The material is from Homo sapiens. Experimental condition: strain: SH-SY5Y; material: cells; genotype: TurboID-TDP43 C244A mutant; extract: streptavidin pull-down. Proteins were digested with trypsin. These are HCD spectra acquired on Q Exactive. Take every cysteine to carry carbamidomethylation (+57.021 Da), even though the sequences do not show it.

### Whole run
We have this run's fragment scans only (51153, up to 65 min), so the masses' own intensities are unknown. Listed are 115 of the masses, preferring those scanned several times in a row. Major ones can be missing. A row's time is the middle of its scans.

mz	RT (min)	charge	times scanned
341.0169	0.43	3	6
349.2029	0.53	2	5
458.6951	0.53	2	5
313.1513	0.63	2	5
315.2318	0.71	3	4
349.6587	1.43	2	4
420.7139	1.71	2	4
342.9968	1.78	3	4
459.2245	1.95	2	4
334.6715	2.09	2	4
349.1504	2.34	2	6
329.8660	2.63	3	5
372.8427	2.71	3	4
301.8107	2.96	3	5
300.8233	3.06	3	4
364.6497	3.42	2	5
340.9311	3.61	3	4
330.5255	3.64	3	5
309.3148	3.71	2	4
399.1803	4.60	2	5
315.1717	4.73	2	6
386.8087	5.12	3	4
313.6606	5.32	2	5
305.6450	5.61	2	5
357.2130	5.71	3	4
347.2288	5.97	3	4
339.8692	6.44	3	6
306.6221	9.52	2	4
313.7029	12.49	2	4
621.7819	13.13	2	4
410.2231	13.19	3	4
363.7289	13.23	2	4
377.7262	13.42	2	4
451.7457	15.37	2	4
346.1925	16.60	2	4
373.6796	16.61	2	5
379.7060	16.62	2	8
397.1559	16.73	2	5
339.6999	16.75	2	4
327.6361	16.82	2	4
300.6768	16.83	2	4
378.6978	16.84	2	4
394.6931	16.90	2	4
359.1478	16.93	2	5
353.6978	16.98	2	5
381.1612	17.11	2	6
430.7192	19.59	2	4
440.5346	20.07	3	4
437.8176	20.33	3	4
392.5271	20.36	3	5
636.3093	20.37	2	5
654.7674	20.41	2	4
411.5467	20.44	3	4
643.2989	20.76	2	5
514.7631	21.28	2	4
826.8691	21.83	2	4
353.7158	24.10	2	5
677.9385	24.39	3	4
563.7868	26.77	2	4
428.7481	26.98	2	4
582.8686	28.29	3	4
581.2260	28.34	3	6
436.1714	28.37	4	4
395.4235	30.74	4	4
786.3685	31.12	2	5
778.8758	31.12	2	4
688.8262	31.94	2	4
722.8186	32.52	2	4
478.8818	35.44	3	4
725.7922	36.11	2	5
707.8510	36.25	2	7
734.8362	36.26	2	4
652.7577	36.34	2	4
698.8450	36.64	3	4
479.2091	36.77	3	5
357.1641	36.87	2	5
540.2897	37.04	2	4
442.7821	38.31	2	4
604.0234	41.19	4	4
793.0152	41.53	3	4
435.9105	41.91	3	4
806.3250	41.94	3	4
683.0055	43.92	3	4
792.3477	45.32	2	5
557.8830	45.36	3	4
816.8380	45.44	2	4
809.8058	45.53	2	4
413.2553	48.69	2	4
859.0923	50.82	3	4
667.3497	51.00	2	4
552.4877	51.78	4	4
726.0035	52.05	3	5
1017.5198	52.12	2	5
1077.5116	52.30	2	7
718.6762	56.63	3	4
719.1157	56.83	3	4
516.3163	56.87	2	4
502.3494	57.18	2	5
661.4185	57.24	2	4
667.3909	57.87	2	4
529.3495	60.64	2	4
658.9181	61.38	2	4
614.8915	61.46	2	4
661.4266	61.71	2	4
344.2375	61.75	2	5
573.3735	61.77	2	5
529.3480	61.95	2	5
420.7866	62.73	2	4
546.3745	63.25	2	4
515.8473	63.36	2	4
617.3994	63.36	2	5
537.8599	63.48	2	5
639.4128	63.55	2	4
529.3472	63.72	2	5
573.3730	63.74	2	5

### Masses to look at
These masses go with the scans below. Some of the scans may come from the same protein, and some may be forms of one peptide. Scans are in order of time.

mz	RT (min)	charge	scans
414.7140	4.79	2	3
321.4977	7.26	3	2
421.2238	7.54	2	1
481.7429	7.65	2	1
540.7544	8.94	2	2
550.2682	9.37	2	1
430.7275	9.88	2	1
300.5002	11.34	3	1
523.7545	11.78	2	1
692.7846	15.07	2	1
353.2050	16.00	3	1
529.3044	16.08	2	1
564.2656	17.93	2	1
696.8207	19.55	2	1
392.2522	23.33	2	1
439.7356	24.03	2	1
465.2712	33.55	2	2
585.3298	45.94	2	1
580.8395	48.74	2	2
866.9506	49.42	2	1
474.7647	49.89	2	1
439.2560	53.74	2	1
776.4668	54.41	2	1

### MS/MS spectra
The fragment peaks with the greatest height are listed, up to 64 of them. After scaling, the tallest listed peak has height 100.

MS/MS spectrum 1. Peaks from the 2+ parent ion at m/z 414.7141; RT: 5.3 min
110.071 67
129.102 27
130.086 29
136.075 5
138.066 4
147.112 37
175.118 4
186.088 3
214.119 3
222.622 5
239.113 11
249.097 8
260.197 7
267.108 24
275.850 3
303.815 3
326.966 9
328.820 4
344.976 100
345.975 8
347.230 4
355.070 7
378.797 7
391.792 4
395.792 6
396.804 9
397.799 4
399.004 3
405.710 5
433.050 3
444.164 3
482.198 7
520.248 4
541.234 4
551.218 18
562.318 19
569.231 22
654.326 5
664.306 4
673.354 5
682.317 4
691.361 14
Proposed peptides:
- HESGASIK	99%
Annotation: [(110.071, "Imm-H"), (147.112, "y1"), (130.086, "y1-17"), (129.102, "y1-18"), (267.108, "b2"), (569.231, "b6"), (562.318, "y6"), (551.218, "b6-18"), (691.361, "y7"), (239.113, "a2"), (249.097, "b2-18"), (482.198, "b5"), (260.197, "y2"), (405.710, "p-18^2+"), (673.354, "y7-18"), (682.317, "b7"), (541.234, "a6"), (664.306, "b7-18"), (347.230, "y3")]

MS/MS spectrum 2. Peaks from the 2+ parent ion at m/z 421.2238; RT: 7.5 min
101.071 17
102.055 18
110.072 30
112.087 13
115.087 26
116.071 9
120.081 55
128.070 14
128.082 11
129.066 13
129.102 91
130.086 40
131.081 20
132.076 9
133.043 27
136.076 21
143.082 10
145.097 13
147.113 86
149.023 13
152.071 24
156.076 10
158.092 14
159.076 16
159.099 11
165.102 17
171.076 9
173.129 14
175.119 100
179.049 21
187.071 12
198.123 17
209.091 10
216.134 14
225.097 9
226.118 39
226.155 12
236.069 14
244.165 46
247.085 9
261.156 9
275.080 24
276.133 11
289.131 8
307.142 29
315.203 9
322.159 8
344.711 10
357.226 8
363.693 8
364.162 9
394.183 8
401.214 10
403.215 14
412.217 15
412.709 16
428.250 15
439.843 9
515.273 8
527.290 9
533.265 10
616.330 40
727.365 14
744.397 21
Proposed peptides:
- PQTSPSPK	99%
Annotation: [(129.102, "y1-18"), (147.113, "y1"), (244.165, "y2"), (616.330, "y6"), (130.086, "y1-17"), (226.118, "b2"), (101.071, "Imm-Q"), (198.123, "a2"), (412.709, "p-17^2+"), (428.250, "y4"), (412.217, "p-18^2+"), (727.365, "y7-17"), (226.155, "y2-18"), (209.091, "b2-17"), (363.693, "y7-18^2+")]

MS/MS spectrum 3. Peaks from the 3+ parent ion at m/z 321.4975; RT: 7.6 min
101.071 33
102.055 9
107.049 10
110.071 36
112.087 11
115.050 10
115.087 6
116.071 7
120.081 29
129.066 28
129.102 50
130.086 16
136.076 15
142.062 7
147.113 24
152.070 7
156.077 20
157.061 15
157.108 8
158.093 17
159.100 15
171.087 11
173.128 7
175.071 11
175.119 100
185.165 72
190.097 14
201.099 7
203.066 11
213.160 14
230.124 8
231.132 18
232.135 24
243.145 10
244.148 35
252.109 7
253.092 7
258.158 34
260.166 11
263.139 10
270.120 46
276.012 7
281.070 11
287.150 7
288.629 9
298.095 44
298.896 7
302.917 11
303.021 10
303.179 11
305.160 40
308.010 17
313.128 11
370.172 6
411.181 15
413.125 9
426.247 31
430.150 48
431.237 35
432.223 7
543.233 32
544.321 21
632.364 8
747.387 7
Proposed peptides:
- GASDEDIKK	85%
- GASDEDLKK	5%
These differ only by I and L, which have the same mass.
Annotation under the best match: [(129.102, "y1-18"), (101.071, "a2"), (129.066, "b2"), (147.113, "y1"), (130.086, "y1-17"), (102.055, "Imm-E"), (632.364, "y5"), (747.387, "y6")]

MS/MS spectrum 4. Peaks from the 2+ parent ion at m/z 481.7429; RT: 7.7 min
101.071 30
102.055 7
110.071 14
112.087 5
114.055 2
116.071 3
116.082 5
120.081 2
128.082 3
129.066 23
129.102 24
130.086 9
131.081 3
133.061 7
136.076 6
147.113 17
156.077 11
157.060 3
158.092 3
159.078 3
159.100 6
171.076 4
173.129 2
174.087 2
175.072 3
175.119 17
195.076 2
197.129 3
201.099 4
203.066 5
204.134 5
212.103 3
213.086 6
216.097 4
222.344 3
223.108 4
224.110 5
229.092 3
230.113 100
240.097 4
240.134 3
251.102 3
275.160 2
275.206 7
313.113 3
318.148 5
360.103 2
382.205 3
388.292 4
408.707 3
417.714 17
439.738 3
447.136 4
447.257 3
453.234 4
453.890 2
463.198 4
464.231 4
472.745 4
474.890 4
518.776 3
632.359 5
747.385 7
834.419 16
The same neutral mass as scan 3, in a different charge state and at about the same time. Shared peaks include scan 3's b2, y1, y5 and y6.
Proposed peptides:
- GASDEDIKK	90%
- GASDEDLKK	5%
These differ only by I and L, which have the same mass.
Annotation under the best match: [(101.071, "a2"), (129.102, "y1-18"), (129.066, "b2"), (147.113, "y1"), (417.714, "y7^2+"), (834.419, "y7"), (130.086, "y1-17"), (275.206, "y2"), (747.385, "y6"), (102.055, "Imm-E"), (632.359, "y5"), (447.136, "internal-SDED"), (388.292, "y3"), (216.097, "b3"), (472.745, "p-18^2+"), (453.234, "y8^2+"), (408.707, "y7-18^2+"), (313.113, "b4-18"), (360.103, "internal-DED")]

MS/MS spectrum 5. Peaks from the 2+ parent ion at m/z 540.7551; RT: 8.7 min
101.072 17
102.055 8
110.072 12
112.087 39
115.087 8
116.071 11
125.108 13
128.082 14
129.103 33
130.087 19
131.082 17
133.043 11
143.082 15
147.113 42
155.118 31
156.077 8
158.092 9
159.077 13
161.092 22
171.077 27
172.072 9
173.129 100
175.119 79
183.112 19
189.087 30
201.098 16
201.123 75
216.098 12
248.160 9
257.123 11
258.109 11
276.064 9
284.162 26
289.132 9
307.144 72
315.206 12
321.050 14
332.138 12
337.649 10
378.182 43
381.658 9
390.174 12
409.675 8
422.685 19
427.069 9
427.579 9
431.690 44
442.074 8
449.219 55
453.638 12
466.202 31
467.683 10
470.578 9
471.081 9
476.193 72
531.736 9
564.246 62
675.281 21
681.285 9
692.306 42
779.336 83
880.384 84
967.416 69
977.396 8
Proposed peptides:
- LSTSQDAACK	99%
Annotation: [(173.129, "a2"), (880.384, "y8"), (779.336, "y7"), (201.123, "b2"), (307.144, "y2"), (967.416, "y9"), (564.246, "y5"), (449.219, "y4"), (431.690, "y8-18^2+"), (378.182, "y3"), (147.113, "y1"), (692.306, "y6"), (129.103, "y1-18"), (189.087, "internal-ST"), (171.077, "internal-ST-18"), (284.162, "b3-18"), (161.092, "internal-ST-28"), (675.281, "y6-17"), (183.112, "b2-18"), (130.087, "y1-17"), (101.072, "Imm-Q"), (143.082, "internal-AA"), (216.098, "internal-SQ"), (390.174, "y7^2+"), (133.043, "Imm-C(cam)"), (258.109, "internal-DAA"), (337.649, "y6-18^2+"), (289.132, "y2-18"), (381.658, "y7-17^2+"), (115.087, "internal-AA-28")]

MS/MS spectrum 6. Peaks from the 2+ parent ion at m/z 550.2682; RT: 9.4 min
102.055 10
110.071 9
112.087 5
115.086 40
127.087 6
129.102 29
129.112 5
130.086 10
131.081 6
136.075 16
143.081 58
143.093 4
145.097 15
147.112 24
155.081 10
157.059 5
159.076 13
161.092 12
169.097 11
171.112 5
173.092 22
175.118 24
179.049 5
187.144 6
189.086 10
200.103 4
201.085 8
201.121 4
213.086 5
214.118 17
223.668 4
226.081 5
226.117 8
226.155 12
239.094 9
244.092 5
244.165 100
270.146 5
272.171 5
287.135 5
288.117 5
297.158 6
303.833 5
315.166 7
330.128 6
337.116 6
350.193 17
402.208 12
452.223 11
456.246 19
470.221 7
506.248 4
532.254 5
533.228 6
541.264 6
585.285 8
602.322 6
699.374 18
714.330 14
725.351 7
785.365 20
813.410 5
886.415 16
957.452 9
Proposed peptides:
- AAATAEEPDPK	99%
Annotation: [(244.165, "y2"), (143.081, "b2"), (115.086, "a2"), (129.102, "y1-18"), (147.112, "y1"), (173.092, "internal-AT"), (785.365, "y7"), (456.246, "y4"), (214.118, "b3"), (886.415, "y8"), (145.097, "internal-AT-28"), (714.330, "y6"), (226.155, "y2-18"), (130.086, "y1-17"), (155.081, "internal-AT-18"), (102.055, "Imm-E"), (957.452, "y9"), (585.285, "y5"), (201.085, "internal-AE"), (470.221, "y9-18^2+"), (315.166, "b4"), (330.128, "internal-AEE"), (541.264, "p-18^2+"), (297.158, "b4-18"), (213.086, "internal-PD")]

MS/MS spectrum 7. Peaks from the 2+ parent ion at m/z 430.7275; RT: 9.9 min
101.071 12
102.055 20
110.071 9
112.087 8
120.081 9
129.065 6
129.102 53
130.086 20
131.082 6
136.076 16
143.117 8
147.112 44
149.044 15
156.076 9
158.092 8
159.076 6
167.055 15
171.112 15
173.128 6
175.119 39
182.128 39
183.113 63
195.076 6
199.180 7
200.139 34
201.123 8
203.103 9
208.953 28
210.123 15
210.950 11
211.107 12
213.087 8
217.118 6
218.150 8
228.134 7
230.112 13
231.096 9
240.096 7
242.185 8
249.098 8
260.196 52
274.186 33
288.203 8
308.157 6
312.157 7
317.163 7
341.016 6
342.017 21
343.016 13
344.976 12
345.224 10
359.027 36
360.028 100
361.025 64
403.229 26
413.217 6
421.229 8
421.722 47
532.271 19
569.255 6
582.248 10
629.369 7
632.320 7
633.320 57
Proposed peptides:
- QVTEEVR	99%
Annotation: [(633.320, "y5"), (421.722, "p-18^2+"), (175.119, "y1"), (200.139, "a2"), (274.186, "y2"), (403.229, "y3"), (102.055, "Imm-E"), (532.271, "y4"), (210.123, "b2-18"), (101.071, "a1"), (211.107, "b2-17"), (158.092, "y1-17"), (112.087, "Imm-R-17"), (312.157, "b3-17"), (228.134, "b2"), (317.163, "y5^2+"), (308.157, "y5-18^2+"), (569.255, "b5-18")]

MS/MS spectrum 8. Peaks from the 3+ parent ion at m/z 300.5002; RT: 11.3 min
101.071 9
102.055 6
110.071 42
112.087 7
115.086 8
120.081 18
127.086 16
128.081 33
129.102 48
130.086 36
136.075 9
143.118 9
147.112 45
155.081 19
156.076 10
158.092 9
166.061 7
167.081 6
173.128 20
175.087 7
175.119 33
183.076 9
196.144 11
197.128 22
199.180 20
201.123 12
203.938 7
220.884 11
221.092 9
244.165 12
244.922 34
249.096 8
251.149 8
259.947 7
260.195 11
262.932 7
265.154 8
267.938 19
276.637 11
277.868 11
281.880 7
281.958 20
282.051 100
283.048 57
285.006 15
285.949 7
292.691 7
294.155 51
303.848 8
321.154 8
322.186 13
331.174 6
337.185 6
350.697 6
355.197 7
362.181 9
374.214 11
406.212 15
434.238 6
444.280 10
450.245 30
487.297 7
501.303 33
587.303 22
Proposed peptides:
- AQIHQFR	99%
Annotation: [(294.155, "y4^2+"), (110.071, "Imm-H"), (175.119, "y1"), (450.245, "b4"), (587.303, "y4"), (120.081, "Imm-F"), (406.212, "y6-17^2+"), (322.186, "y2"), (101.071, "Imm-Q"), (183.076, "b2-17"), (158.092, "y1-17"), (112.087, "Imm-R-17"), (350.697, "y5^2+")]

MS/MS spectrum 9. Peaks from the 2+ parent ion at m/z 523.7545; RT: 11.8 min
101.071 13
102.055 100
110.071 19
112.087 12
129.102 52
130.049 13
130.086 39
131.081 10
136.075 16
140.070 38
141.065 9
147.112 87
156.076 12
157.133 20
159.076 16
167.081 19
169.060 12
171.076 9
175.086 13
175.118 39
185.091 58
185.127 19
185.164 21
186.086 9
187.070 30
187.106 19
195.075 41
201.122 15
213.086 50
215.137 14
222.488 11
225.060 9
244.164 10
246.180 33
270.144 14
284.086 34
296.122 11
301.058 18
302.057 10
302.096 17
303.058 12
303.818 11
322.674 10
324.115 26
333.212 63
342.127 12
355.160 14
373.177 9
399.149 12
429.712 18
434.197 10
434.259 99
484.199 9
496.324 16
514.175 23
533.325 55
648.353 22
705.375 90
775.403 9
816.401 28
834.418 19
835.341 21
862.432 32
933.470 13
Proposed peptides:
- ET(-h2o)EGDVTSVK	55%
- E(-h2o)TEGDVTSVK	35%
The site of the modification is ambiguous.
Annotation under the best match: [(102.055, "a1"), (434.259, "y4"), (705.375, "y7"), (147.112, "y1"), (333.212, "y3"), (185.091, "a2"), (533.325, "y5"), (129.102, "y1-18"), (213.086, "b2"), (195.075, "b2-18"), (130.086, "y1-17"), (284.086, "internal-EGD-18"), (246.180, "y2"), (187.070, "internal-EG"), (816.401, "y8-18"), (324.115, "b3-18"), (514.175, "b5"), (648.353, "y6"), (187.106, "internal-SV"), (834.418, "y8"), (302.096, "internal-EGD"), (159.076, "internal-EG-28"), (201.122, "internal-VT"), (399.149, "b4"), (169.060, "internal-EG-18"), (342.127, "b3")]

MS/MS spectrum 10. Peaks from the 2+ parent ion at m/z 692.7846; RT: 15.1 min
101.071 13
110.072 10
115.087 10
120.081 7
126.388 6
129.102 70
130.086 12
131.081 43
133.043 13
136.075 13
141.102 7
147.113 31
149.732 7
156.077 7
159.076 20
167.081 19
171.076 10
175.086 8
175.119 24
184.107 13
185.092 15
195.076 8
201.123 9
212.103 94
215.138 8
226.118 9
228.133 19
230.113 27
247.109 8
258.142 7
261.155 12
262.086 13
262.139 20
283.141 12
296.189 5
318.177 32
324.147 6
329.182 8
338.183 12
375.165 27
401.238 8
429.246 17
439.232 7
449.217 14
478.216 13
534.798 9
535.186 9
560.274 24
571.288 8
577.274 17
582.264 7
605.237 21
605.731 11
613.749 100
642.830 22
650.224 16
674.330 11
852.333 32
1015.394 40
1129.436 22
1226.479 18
Proposed peptides:
- SAPNYCDQMGNK	99%
Annotation: [(613.749, "y10^2+"), (129.102, "y1-18"), (131.081, "a2"), (1015.394, "y8"), (852.333, "y7"), (318.177, "y3"), (147.113, "y1"), (375.165, "internal-PNY"), (1129.436, "y9"), (605.237, "y10-17^2+"), (159.076, "b2"), (228.133, "a3"), (1226.479, "y10"), (577.274, "y5"), (650.224, "internal-PNYCD"), (449.217, "y4"), (101.071, "Imm-Q"), (136.075, "Imm-Y"), (133.043, "Imm-C(cam)"), (283.141, "internal-APN"), (130.086, "y1-17"), (261.155, "y2")]

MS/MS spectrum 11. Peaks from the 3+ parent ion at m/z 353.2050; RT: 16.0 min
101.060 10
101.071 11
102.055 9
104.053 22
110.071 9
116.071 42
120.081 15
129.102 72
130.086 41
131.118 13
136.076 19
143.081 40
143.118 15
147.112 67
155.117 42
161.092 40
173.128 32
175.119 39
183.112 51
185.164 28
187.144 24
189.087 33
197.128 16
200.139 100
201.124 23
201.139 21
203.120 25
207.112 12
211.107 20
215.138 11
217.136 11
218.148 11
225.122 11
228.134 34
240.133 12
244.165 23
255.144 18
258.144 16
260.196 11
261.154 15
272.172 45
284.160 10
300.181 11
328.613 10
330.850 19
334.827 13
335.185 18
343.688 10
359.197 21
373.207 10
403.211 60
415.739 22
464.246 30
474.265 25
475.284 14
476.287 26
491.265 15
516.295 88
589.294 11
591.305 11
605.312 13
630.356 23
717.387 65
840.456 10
Proposed peptides:
- LNLSTRPEK	99%
Annotation: [(200.139, "a2"), (129.102, "y1-18"), (147.112, "y1"), (717.387, "y6"), (130.086, "y1-17"), (228.134, "b2"), (464.246, "y8-17^2+"), (630.356, "y5"), (415.739, "y7^2+"), (359.197, "y6^2+"), (211.107, "b2-17"), (258.144, "y2-18"), (373.207, "y3"), (102.055, "Imm-E")]

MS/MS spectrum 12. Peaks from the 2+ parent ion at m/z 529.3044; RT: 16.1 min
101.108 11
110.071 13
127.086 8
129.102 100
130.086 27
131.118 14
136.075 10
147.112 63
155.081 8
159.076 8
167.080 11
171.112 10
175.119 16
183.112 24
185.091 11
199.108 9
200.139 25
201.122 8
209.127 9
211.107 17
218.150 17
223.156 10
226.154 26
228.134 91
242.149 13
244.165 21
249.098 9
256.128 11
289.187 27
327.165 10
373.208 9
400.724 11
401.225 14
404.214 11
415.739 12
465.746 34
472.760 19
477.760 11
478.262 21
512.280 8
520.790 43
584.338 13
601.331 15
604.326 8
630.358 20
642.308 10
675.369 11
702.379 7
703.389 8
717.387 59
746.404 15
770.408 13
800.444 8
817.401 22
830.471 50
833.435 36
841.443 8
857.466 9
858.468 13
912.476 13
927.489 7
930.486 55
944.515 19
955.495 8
The same neutral mass as scan 11, at another charge and at about the same time. Shared peaks include scan 11's b2, y1, y3, y5, y6 and y7^2+.
Proposed peptides:
- LNLSTRPEK	99%
Annotation: [(129.102, "y1-18"), (228.134, "b2"), (147.112, "y1"), (717.387, "y6"), (830.471, "y7"), (520.790, "p-17^2+"), (130.086, "y1-17"), (200.139, "a2"), (630.358, "y5"), (944.515, "y8"), (472.760, "y8^2+"), (211.107, "b2-17"), (415.739, "y7^2+"), (101.108, "Imm-K"), (373.208, "y3"), (927.489, "y8-17")]

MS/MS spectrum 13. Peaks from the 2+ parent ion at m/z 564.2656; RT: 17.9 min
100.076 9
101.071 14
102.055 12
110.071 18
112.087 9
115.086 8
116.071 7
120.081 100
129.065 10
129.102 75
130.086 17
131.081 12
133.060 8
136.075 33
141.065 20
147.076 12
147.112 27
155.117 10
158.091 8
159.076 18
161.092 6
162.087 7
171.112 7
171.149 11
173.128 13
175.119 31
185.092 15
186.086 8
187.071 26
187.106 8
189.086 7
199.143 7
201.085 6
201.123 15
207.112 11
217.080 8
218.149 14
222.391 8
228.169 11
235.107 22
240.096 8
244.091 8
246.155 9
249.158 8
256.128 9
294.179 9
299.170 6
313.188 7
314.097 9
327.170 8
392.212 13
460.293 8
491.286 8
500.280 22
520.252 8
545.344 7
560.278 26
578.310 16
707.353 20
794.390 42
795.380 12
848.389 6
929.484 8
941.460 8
Proposed peptides:
- ADFSESVSGTK	99%
Annotation: [(120.081, "Imm-F"), (129.102, "y1-18"), (794.390, "y8"), (147.112, "y1"), (187.071, "b2"), (707.353, "y7"), (159.076, "a2"), (130.086, "y1-17"), (578.310, "y6"), (392.212, "y4"), (102.055, "Imm-E"), (491.286, "y5"), (941.460, "y9")]

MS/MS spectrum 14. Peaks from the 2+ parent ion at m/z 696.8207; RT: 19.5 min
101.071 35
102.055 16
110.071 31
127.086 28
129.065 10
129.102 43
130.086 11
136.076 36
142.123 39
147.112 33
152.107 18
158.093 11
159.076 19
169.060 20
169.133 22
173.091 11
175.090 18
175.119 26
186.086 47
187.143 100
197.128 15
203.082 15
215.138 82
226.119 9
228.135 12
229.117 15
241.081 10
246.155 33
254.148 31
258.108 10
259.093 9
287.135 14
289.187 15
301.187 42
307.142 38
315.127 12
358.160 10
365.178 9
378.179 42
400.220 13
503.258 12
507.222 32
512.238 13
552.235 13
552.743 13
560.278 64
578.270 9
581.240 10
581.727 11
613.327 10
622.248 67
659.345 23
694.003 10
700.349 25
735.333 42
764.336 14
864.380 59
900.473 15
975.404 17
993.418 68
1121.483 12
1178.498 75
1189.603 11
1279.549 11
Proposed peptides:
- LTGQEEIDEACK	99%
Annotation: [(187.143, "a2"), (215.138, "b2"), (1178.498, "y10"), (993.418, "y8"), (622.248, "y5"), (864.380, "y7"), (186.086, "internal-GQ"), (129.102, "y1-18"), (378.179, "y3"), (735.333, "y6"), (307.142, "y2"), (101.071, "Imm-Q"), (147.112, "y1"), (507.222, "y4"), (254.148, "b3-18"), (159.076, "internal-TG"), (975.404, "y8-18"), (102.055, "Imm-E"), (229.117, "internal-ID"), (197.128, "b2-18"), (287.135, "internal-TGQ"), (400.220, "b4"), (512.238, "b5-17"), (552.235, "y9-18^2+"), (315.127, "internal-GQE"), (1121.483, "y9"), (158.093, "internal-GQ-28"), (130.086, "y1-17"), (1279.549, "y11"), (358.160, "internal-EID"), (241.081, "internal-EE-18"), (258.108, "internal-QE"), (581.240, "y10-17^2+"), (259.093, "internal-EE")]

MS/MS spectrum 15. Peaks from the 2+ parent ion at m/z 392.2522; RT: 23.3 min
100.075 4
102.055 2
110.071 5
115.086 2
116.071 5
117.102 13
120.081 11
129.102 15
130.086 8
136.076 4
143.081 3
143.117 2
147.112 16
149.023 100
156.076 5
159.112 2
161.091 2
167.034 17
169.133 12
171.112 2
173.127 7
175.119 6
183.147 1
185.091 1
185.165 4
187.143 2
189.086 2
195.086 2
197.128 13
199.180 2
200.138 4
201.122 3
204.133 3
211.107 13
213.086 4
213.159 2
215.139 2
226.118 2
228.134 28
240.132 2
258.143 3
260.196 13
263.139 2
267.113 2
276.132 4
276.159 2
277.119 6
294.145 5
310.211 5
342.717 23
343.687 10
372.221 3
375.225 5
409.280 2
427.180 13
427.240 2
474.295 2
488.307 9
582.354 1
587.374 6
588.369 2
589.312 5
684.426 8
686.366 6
Proposed peptides:
- VPVIVEK	75%
- VPLVVEK	5%
The fragments do not clearly separate these candidates.
Annotation under the best match: [(342.717, "y6^2+"), (147.112, "y1"), (129.102, "y1-18"), (197.128, "b2"), (169.133, "a2"), (488.307, "y4"), (130.086, "y1-17"), (684.426, "y6"), (587.374, "y5"), (375.225, "y3"), (310.211, "internal-PVI"), (258.143, "y2-18"), (409.280, "b4"), (102.055, "Imm-E")]

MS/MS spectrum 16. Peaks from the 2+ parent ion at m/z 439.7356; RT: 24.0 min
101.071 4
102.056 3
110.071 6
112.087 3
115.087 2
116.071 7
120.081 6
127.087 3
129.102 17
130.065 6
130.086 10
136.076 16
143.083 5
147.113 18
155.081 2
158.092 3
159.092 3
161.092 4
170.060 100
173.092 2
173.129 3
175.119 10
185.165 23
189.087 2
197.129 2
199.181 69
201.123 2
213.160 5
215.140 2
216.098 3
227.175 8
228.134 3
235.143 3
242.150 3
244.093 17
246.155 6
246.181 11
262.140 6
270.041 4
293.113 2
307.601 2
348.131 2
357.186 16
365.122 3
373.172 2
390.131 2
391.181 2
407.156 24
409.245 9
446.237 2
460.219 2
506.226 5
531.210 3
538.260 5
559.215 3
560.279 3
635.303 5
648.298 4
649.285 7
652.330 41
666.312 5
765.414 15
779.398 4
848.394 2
Proposed peptides:
- VLQFEDK	98%
Annotation: [(185.165, "a2"), (147.113, "y1"), (129.102, "y1-18"), (130.086, "y1-17"), (649.285, "y5-17"), (262.140, "y2"), (120.081, "Imm-F"), (666.312, "y5"), (538.260, "y4"), (213.160, "b2"), (101.071, "Imm-Q"), (779.398, "y6"), (648.298, "y5-18"), (102.056, "Imm-E"), (373.172, "y3-18"), (391.181, "y3")]

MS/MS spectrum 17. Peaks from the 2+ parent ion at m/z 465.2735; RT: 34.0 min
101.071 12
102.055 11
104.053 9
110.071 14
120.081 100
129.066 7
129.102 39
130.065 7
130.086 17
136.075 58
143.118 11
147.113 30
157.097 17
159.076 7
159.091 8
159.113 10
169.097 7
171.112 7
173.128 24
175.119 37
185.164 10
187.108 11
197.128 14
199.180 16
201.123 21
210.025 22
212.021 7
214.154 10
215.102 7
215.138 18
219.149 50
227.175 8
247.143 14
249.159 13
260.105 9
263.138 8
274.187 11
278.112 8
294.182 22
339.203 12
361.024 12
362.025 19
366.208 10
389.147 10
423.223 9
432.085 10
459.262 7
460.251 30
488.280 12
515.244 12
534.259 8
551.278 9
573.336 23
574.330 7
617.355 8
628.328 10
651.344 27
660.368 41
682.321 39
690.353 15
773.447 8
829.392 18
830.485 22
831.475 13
Proposed peptides:
- VGLSIGVER	99%
Annotation: [(660.368, "y6"), (129.102, "a2"), (175.119, "y1"), (460.251, "y4"), (573.336, "y5"), (830.485, "y8"), (157.097, "b2"), (339.203, "b4-18"), (102.055, "Imm-E"), (773.447, "y7")]

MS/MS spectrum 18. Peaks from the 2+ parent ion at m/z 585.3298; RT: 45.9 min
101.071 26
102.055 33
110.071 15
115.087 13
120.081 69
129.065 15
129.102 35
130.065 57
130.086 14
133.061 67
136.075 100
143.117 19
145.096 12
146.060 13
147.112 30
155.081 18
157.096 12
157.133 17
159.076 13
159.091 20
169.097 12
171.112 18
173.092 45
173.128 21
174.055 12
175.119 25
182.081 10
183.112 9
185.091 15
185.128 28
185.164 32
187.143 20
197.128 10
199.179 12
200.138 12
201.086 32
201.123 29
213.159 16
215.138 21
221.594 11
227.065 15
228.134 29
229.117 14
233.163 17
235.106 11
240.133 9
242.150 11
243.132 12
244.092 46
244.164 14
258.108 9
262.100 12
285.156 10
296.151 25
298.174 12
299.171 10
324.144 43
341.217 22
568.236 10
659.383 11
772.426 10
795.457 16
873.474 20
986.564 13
Proposed peptides:
- IVQVALNGLEN	99%
Annotation: [(133.061, "y1"), (244.092, "y2-18"), (102.055, "Imm-E"), (185.164, "a2"), (101.071, "Imm-Q"), (341.217, "b3"), (795.457, "b8"), (213.159, "b2"), (262.100, "y2")]

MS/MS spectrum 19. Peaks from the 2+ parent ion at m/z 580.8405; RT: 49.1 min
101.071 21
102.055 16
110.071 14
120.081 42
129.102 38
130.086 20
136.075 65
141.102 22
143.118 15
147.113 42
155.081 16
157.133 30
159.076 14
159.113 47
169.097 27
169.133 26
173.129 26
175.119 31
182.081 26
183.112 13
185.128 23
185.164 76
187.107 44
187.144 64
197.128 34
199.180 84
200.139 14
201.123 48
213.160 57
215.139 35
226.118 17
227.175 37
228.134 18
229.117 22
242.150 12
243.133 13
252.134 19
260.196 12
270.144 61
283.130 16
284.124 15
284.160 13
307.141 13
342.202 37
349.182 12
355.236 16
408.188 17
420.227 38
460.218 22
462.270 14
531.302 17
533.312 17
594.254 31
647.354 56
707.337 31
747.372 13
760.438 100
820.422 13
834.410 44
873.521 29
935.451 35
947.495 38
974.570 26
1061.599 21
Proposed peptides:
- VSTIINICLK	99%
Annotation: [(760.438, "y6"), (270.144, "b3-18"), (647.354, "y5"), (159.113, "a2"), (187.107, "b2"), (147.113, "y1"), (129.102, "y1-18"), (420.227, "y3"), (873.521, "y7"), (169.097, "b2-18"), (974.570, "y8"), (1061.599, "y9"), (130.086, "y1-17"), (533.312, "y4"), (531.302, "y9^2+"), (260.196, "y2")]

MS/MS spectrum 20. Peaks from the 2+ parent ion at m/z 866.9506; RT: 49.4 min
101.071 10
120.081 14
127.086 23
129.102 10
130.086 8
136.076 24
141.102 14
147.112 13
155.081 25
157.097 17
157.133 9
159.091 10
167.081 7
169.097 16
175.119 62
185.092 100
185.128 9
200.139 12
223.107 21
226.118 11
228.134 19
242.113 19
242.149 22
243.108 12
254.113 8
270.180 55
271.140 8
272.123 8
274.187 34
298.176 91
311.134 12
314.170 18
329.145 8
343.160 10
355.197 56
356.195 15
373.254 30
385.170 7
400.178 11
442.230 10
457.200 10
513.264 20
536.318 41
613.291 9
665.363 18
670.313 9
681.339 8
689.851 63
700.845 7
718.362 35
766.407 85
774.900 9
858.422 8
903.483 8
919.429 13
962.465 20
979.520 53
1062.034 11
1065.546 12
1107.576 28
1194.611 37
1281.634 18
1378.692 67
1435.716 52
Proposed peptides:
- (ac)-AALGPSSQNVTEYVVR	99%
Annotation: [(185.092, "b2"), (298.176, "b3"), (766.407, "y6"), (1378.692, "y12"), (689.851, "y12^2+"), (175.119, "y1"), (355.197, "b4"), (270.180, "a3"), (979.520, "y8"), (1435.716, "y13"), (536.318, "y4"), (1194.611, "y10"), (718.362, "y13^2+"), (274.187, "y2"), (373.254, "y3"), (1107.576, "y9"), (155.081, "internal-GP"), (136.076, "Imm-Y"), (127.086, "internal-GP-28"), (242.149, "internal-ALG"), (242.113, "internal-GPS"), (665.363, "y5"), (1281.634, "y11"), (157.097, "a2"), (243.108, "internal-QN"), (101.071, "Imm-Q"), (613.291, "internal-PSSQNV"), (157.133, "internal-AL-28"), (185.128, "internal-AL"), (774.900, "y14^2+"), (272.123, "internal-PSS"), (681.339, "y12-17^2+"), (254.113, "internal-PSS-18"), (329.145, "internal-GPSS"), (167.081, "b2-18")]

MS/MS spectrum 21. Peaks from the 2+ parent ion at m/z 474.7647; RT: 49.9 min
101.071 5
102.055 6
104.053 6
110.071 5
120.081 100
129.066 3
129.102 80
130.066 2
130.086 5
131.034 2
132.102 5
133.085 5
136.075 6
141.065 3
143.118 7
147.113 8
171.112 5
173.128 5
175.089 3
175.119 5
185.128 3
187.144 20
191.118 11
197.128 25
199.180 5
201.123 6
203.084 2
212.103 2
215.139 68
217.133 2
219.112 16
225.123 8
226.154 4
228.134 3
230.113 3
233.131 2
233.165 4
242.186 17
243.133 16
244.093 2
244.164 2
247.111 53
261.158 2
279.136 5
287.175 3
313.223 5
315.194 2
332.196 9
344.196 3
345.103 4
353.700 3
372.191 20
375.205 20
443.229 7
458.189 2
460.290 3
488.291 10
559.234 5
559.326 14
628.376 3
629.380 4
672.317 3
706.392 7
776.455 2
Proposed peptides:
- ELFALKPM	99%
Annotation: [(120.081, "Imm-F"), (215.139, "a2"), (247.111, "y2"), (375.205, "y3"), (372.191, "b3-18"), (242.186, "internal-LK"), (243.133, "b2"), (219.112, "internal-FA"), (559.326, "y5"), (191.118, "internal-FA-28"), (488.291, "y4"), (332.196, "internal-LFA"), (225.123, "b2-18"), (706.392, "y6"), (443.229, "b4-18"), (102.055, "a1"), (104.053, "Imm-M"), (313.223, "internal-ALK"), (226.154, "internal-KP"), (233.165, "internal-LF-28"), (353.700, "y6^2+"), (460.290, "internal-FALK"), (185.128, "internal-AL"), (261.158, "internal-LF")]

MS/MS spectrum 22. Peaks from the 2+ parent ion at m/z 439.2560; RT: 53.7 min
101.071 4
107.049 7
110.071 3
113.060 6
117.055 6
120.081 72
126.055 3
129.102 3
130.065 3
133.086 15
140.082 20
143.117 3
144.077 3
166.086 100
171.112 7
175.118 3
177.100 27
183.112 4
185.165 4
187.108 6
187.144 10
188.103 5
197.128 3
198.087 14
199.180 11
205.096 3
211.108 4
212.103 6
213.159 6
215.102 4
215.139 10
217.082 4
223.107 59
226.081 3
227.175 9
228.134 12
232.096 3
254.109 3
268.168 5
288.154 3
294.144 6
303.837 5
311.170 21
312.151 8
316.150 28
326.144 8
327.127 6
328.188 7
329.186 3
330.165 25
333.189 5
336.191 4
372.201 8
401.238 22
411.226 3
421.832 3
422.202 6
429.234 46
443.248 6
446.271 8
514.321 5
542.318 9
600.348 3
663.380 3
Proposed peptides:
- ITDVIIGF	99%
Annotation: [(166.086, "y1"), (120.081, "Imm-F"), (223.107, "y2"), (429.234, "b4"), (316.150, "internal-TDV"), (330.165, "b3"), (401.238, "a4"), (199.180, "internal-II-28"), (215.139, "b2"), (187.144, "a2"), (227.175, "internal-II"), (542.318, "b5"), (312.151, "b3-18"), (171.112, "internal-IG"), (328.188, "internal-DVI"), (213.159, "internal-VI"), (187.108, "internal-DV-28"), (514.321, "a5"), (215.102, "internal-DV"), (217.082, "internal-TD"), (336.191, "y3"), (185.165, "internal-VI-28"), (411.226, "b4-18"), (197.128, "b2-18"), (143.117, "internal-IG-28"), (205.096, "y2-18")]

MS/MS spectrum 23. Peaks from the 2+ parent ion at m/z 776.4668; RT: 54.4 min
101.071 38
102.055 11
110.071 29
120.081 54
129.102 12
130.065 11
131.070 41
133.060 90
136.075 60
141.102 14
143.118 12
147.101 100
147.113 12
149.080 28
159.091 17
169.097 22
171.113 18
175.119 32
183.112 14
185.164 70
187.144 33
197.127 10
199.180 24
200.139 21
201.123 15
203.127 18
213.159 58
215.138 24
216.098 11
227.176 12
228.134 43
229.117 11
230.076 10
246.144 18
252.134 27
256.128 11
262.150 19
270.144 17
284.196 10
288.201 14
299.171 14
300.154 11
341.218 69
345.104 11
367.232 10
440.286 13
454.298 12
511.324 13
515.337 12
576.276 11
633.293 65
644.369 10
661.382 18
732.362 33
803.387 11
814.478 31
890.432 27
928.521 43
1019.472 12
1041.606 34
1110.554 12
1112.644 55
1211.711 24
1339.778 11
Relative to scan 18, the neutral mass is about 382.27 Da heavier. Shared peaks include scan 18's b2 and b3. Shifted by that mass: that scan's y2 to 644.369 (y5 here).
Proposed peptides:
- IVQVALNGLENILR	99%
Annotation: [(185.164, "a2"), (341.218, "b3"), (213.159, "b2"), (1112.644, "y10"), (928.521, "y8"), (101.071, "Imm-Q"), (1041.606, "y9"), (175.119, "y1"), (814.478, "y7"), (1211.711, "y11"), (661.382, "y12-18^2+"), (299.171, "internal-QVA"), (288.201, "y2"), (511.324, "b5"), (440.286, "b4"), (300.154, "internal-GLE"), (1339.778, "y12"), (102.055, "Imm-E"), (644.369, "y5"), (284.196, "internal-VAL")]

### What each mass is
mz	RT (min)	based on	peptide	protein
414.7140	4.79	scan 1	HESGASIK	HNRNPK
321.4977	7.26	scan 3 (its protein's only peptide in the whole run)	GASDEDIKK	DNAJB4 (or a close relative) (rests on one peptide)
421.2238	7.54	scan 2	PQTSPSPK	CAP1
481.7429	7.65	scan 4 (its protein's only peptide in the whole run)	GASDEDIKK	DNAJB4 (or a close relative) (rests on one peptide)
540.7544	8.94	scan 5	LSTSQDAACK	PPP6R3
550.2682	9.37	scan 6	AAATAEEPDPK	NAP1L4
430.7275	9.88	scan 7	QVTEEVR	TPR
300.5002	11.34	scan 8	AQIHQFR	CUL4B
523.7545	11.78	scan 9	ET(-h2o)EGDVTSVK (site uncertain)	CCT8
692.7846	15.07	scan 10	SAPNYCDQMGNK	PPP5C
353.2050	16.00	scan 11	LNLSTRPEK	TARS1
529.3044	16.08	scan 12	LNLSTRPEK	TARS1
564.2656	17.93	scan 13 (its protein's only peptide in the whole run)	ADFSESVSGTK	RC3H2 (rests on one peptide)
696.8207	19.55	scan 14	LTGQEEIDEACK	DHX15
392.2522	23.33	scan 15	VPVIVEK (uncertain)	-
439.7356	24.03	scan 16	VLQFEDK	CWC27
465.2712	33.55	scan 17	VGLSIGVER	HARS1 (or a close relative)
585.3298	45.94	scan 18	IVQVALNGLEN	KPNA1 (or a close relative)
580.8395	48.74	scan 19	VSTIINICLK	CAND1
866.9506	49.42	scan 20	(ac)-AALGPSSQNVTEYVVR	GTF2F1
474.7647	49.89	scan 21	ELFALKPM	TARS1
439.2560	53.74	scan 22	ITDVIIGF	MYH9
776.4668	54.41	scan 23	IVQVALNGLENILR	KPNA1 (or a close relative)

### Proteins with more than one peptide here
- Scans 11, 12 and 21: 2 peptides of Threonine--tRNA ligase 1, cytoplasmic (TARS1, P26639). These scans cover residues 404-411 and 496-504 of its 723 residues.
- Scans 18 and 23: 2 peptides of Importin subunit alpha-5 (KPNA1, P52294). These scans cover residues 439-452 of its 538 residues. Each could also come from a close relative.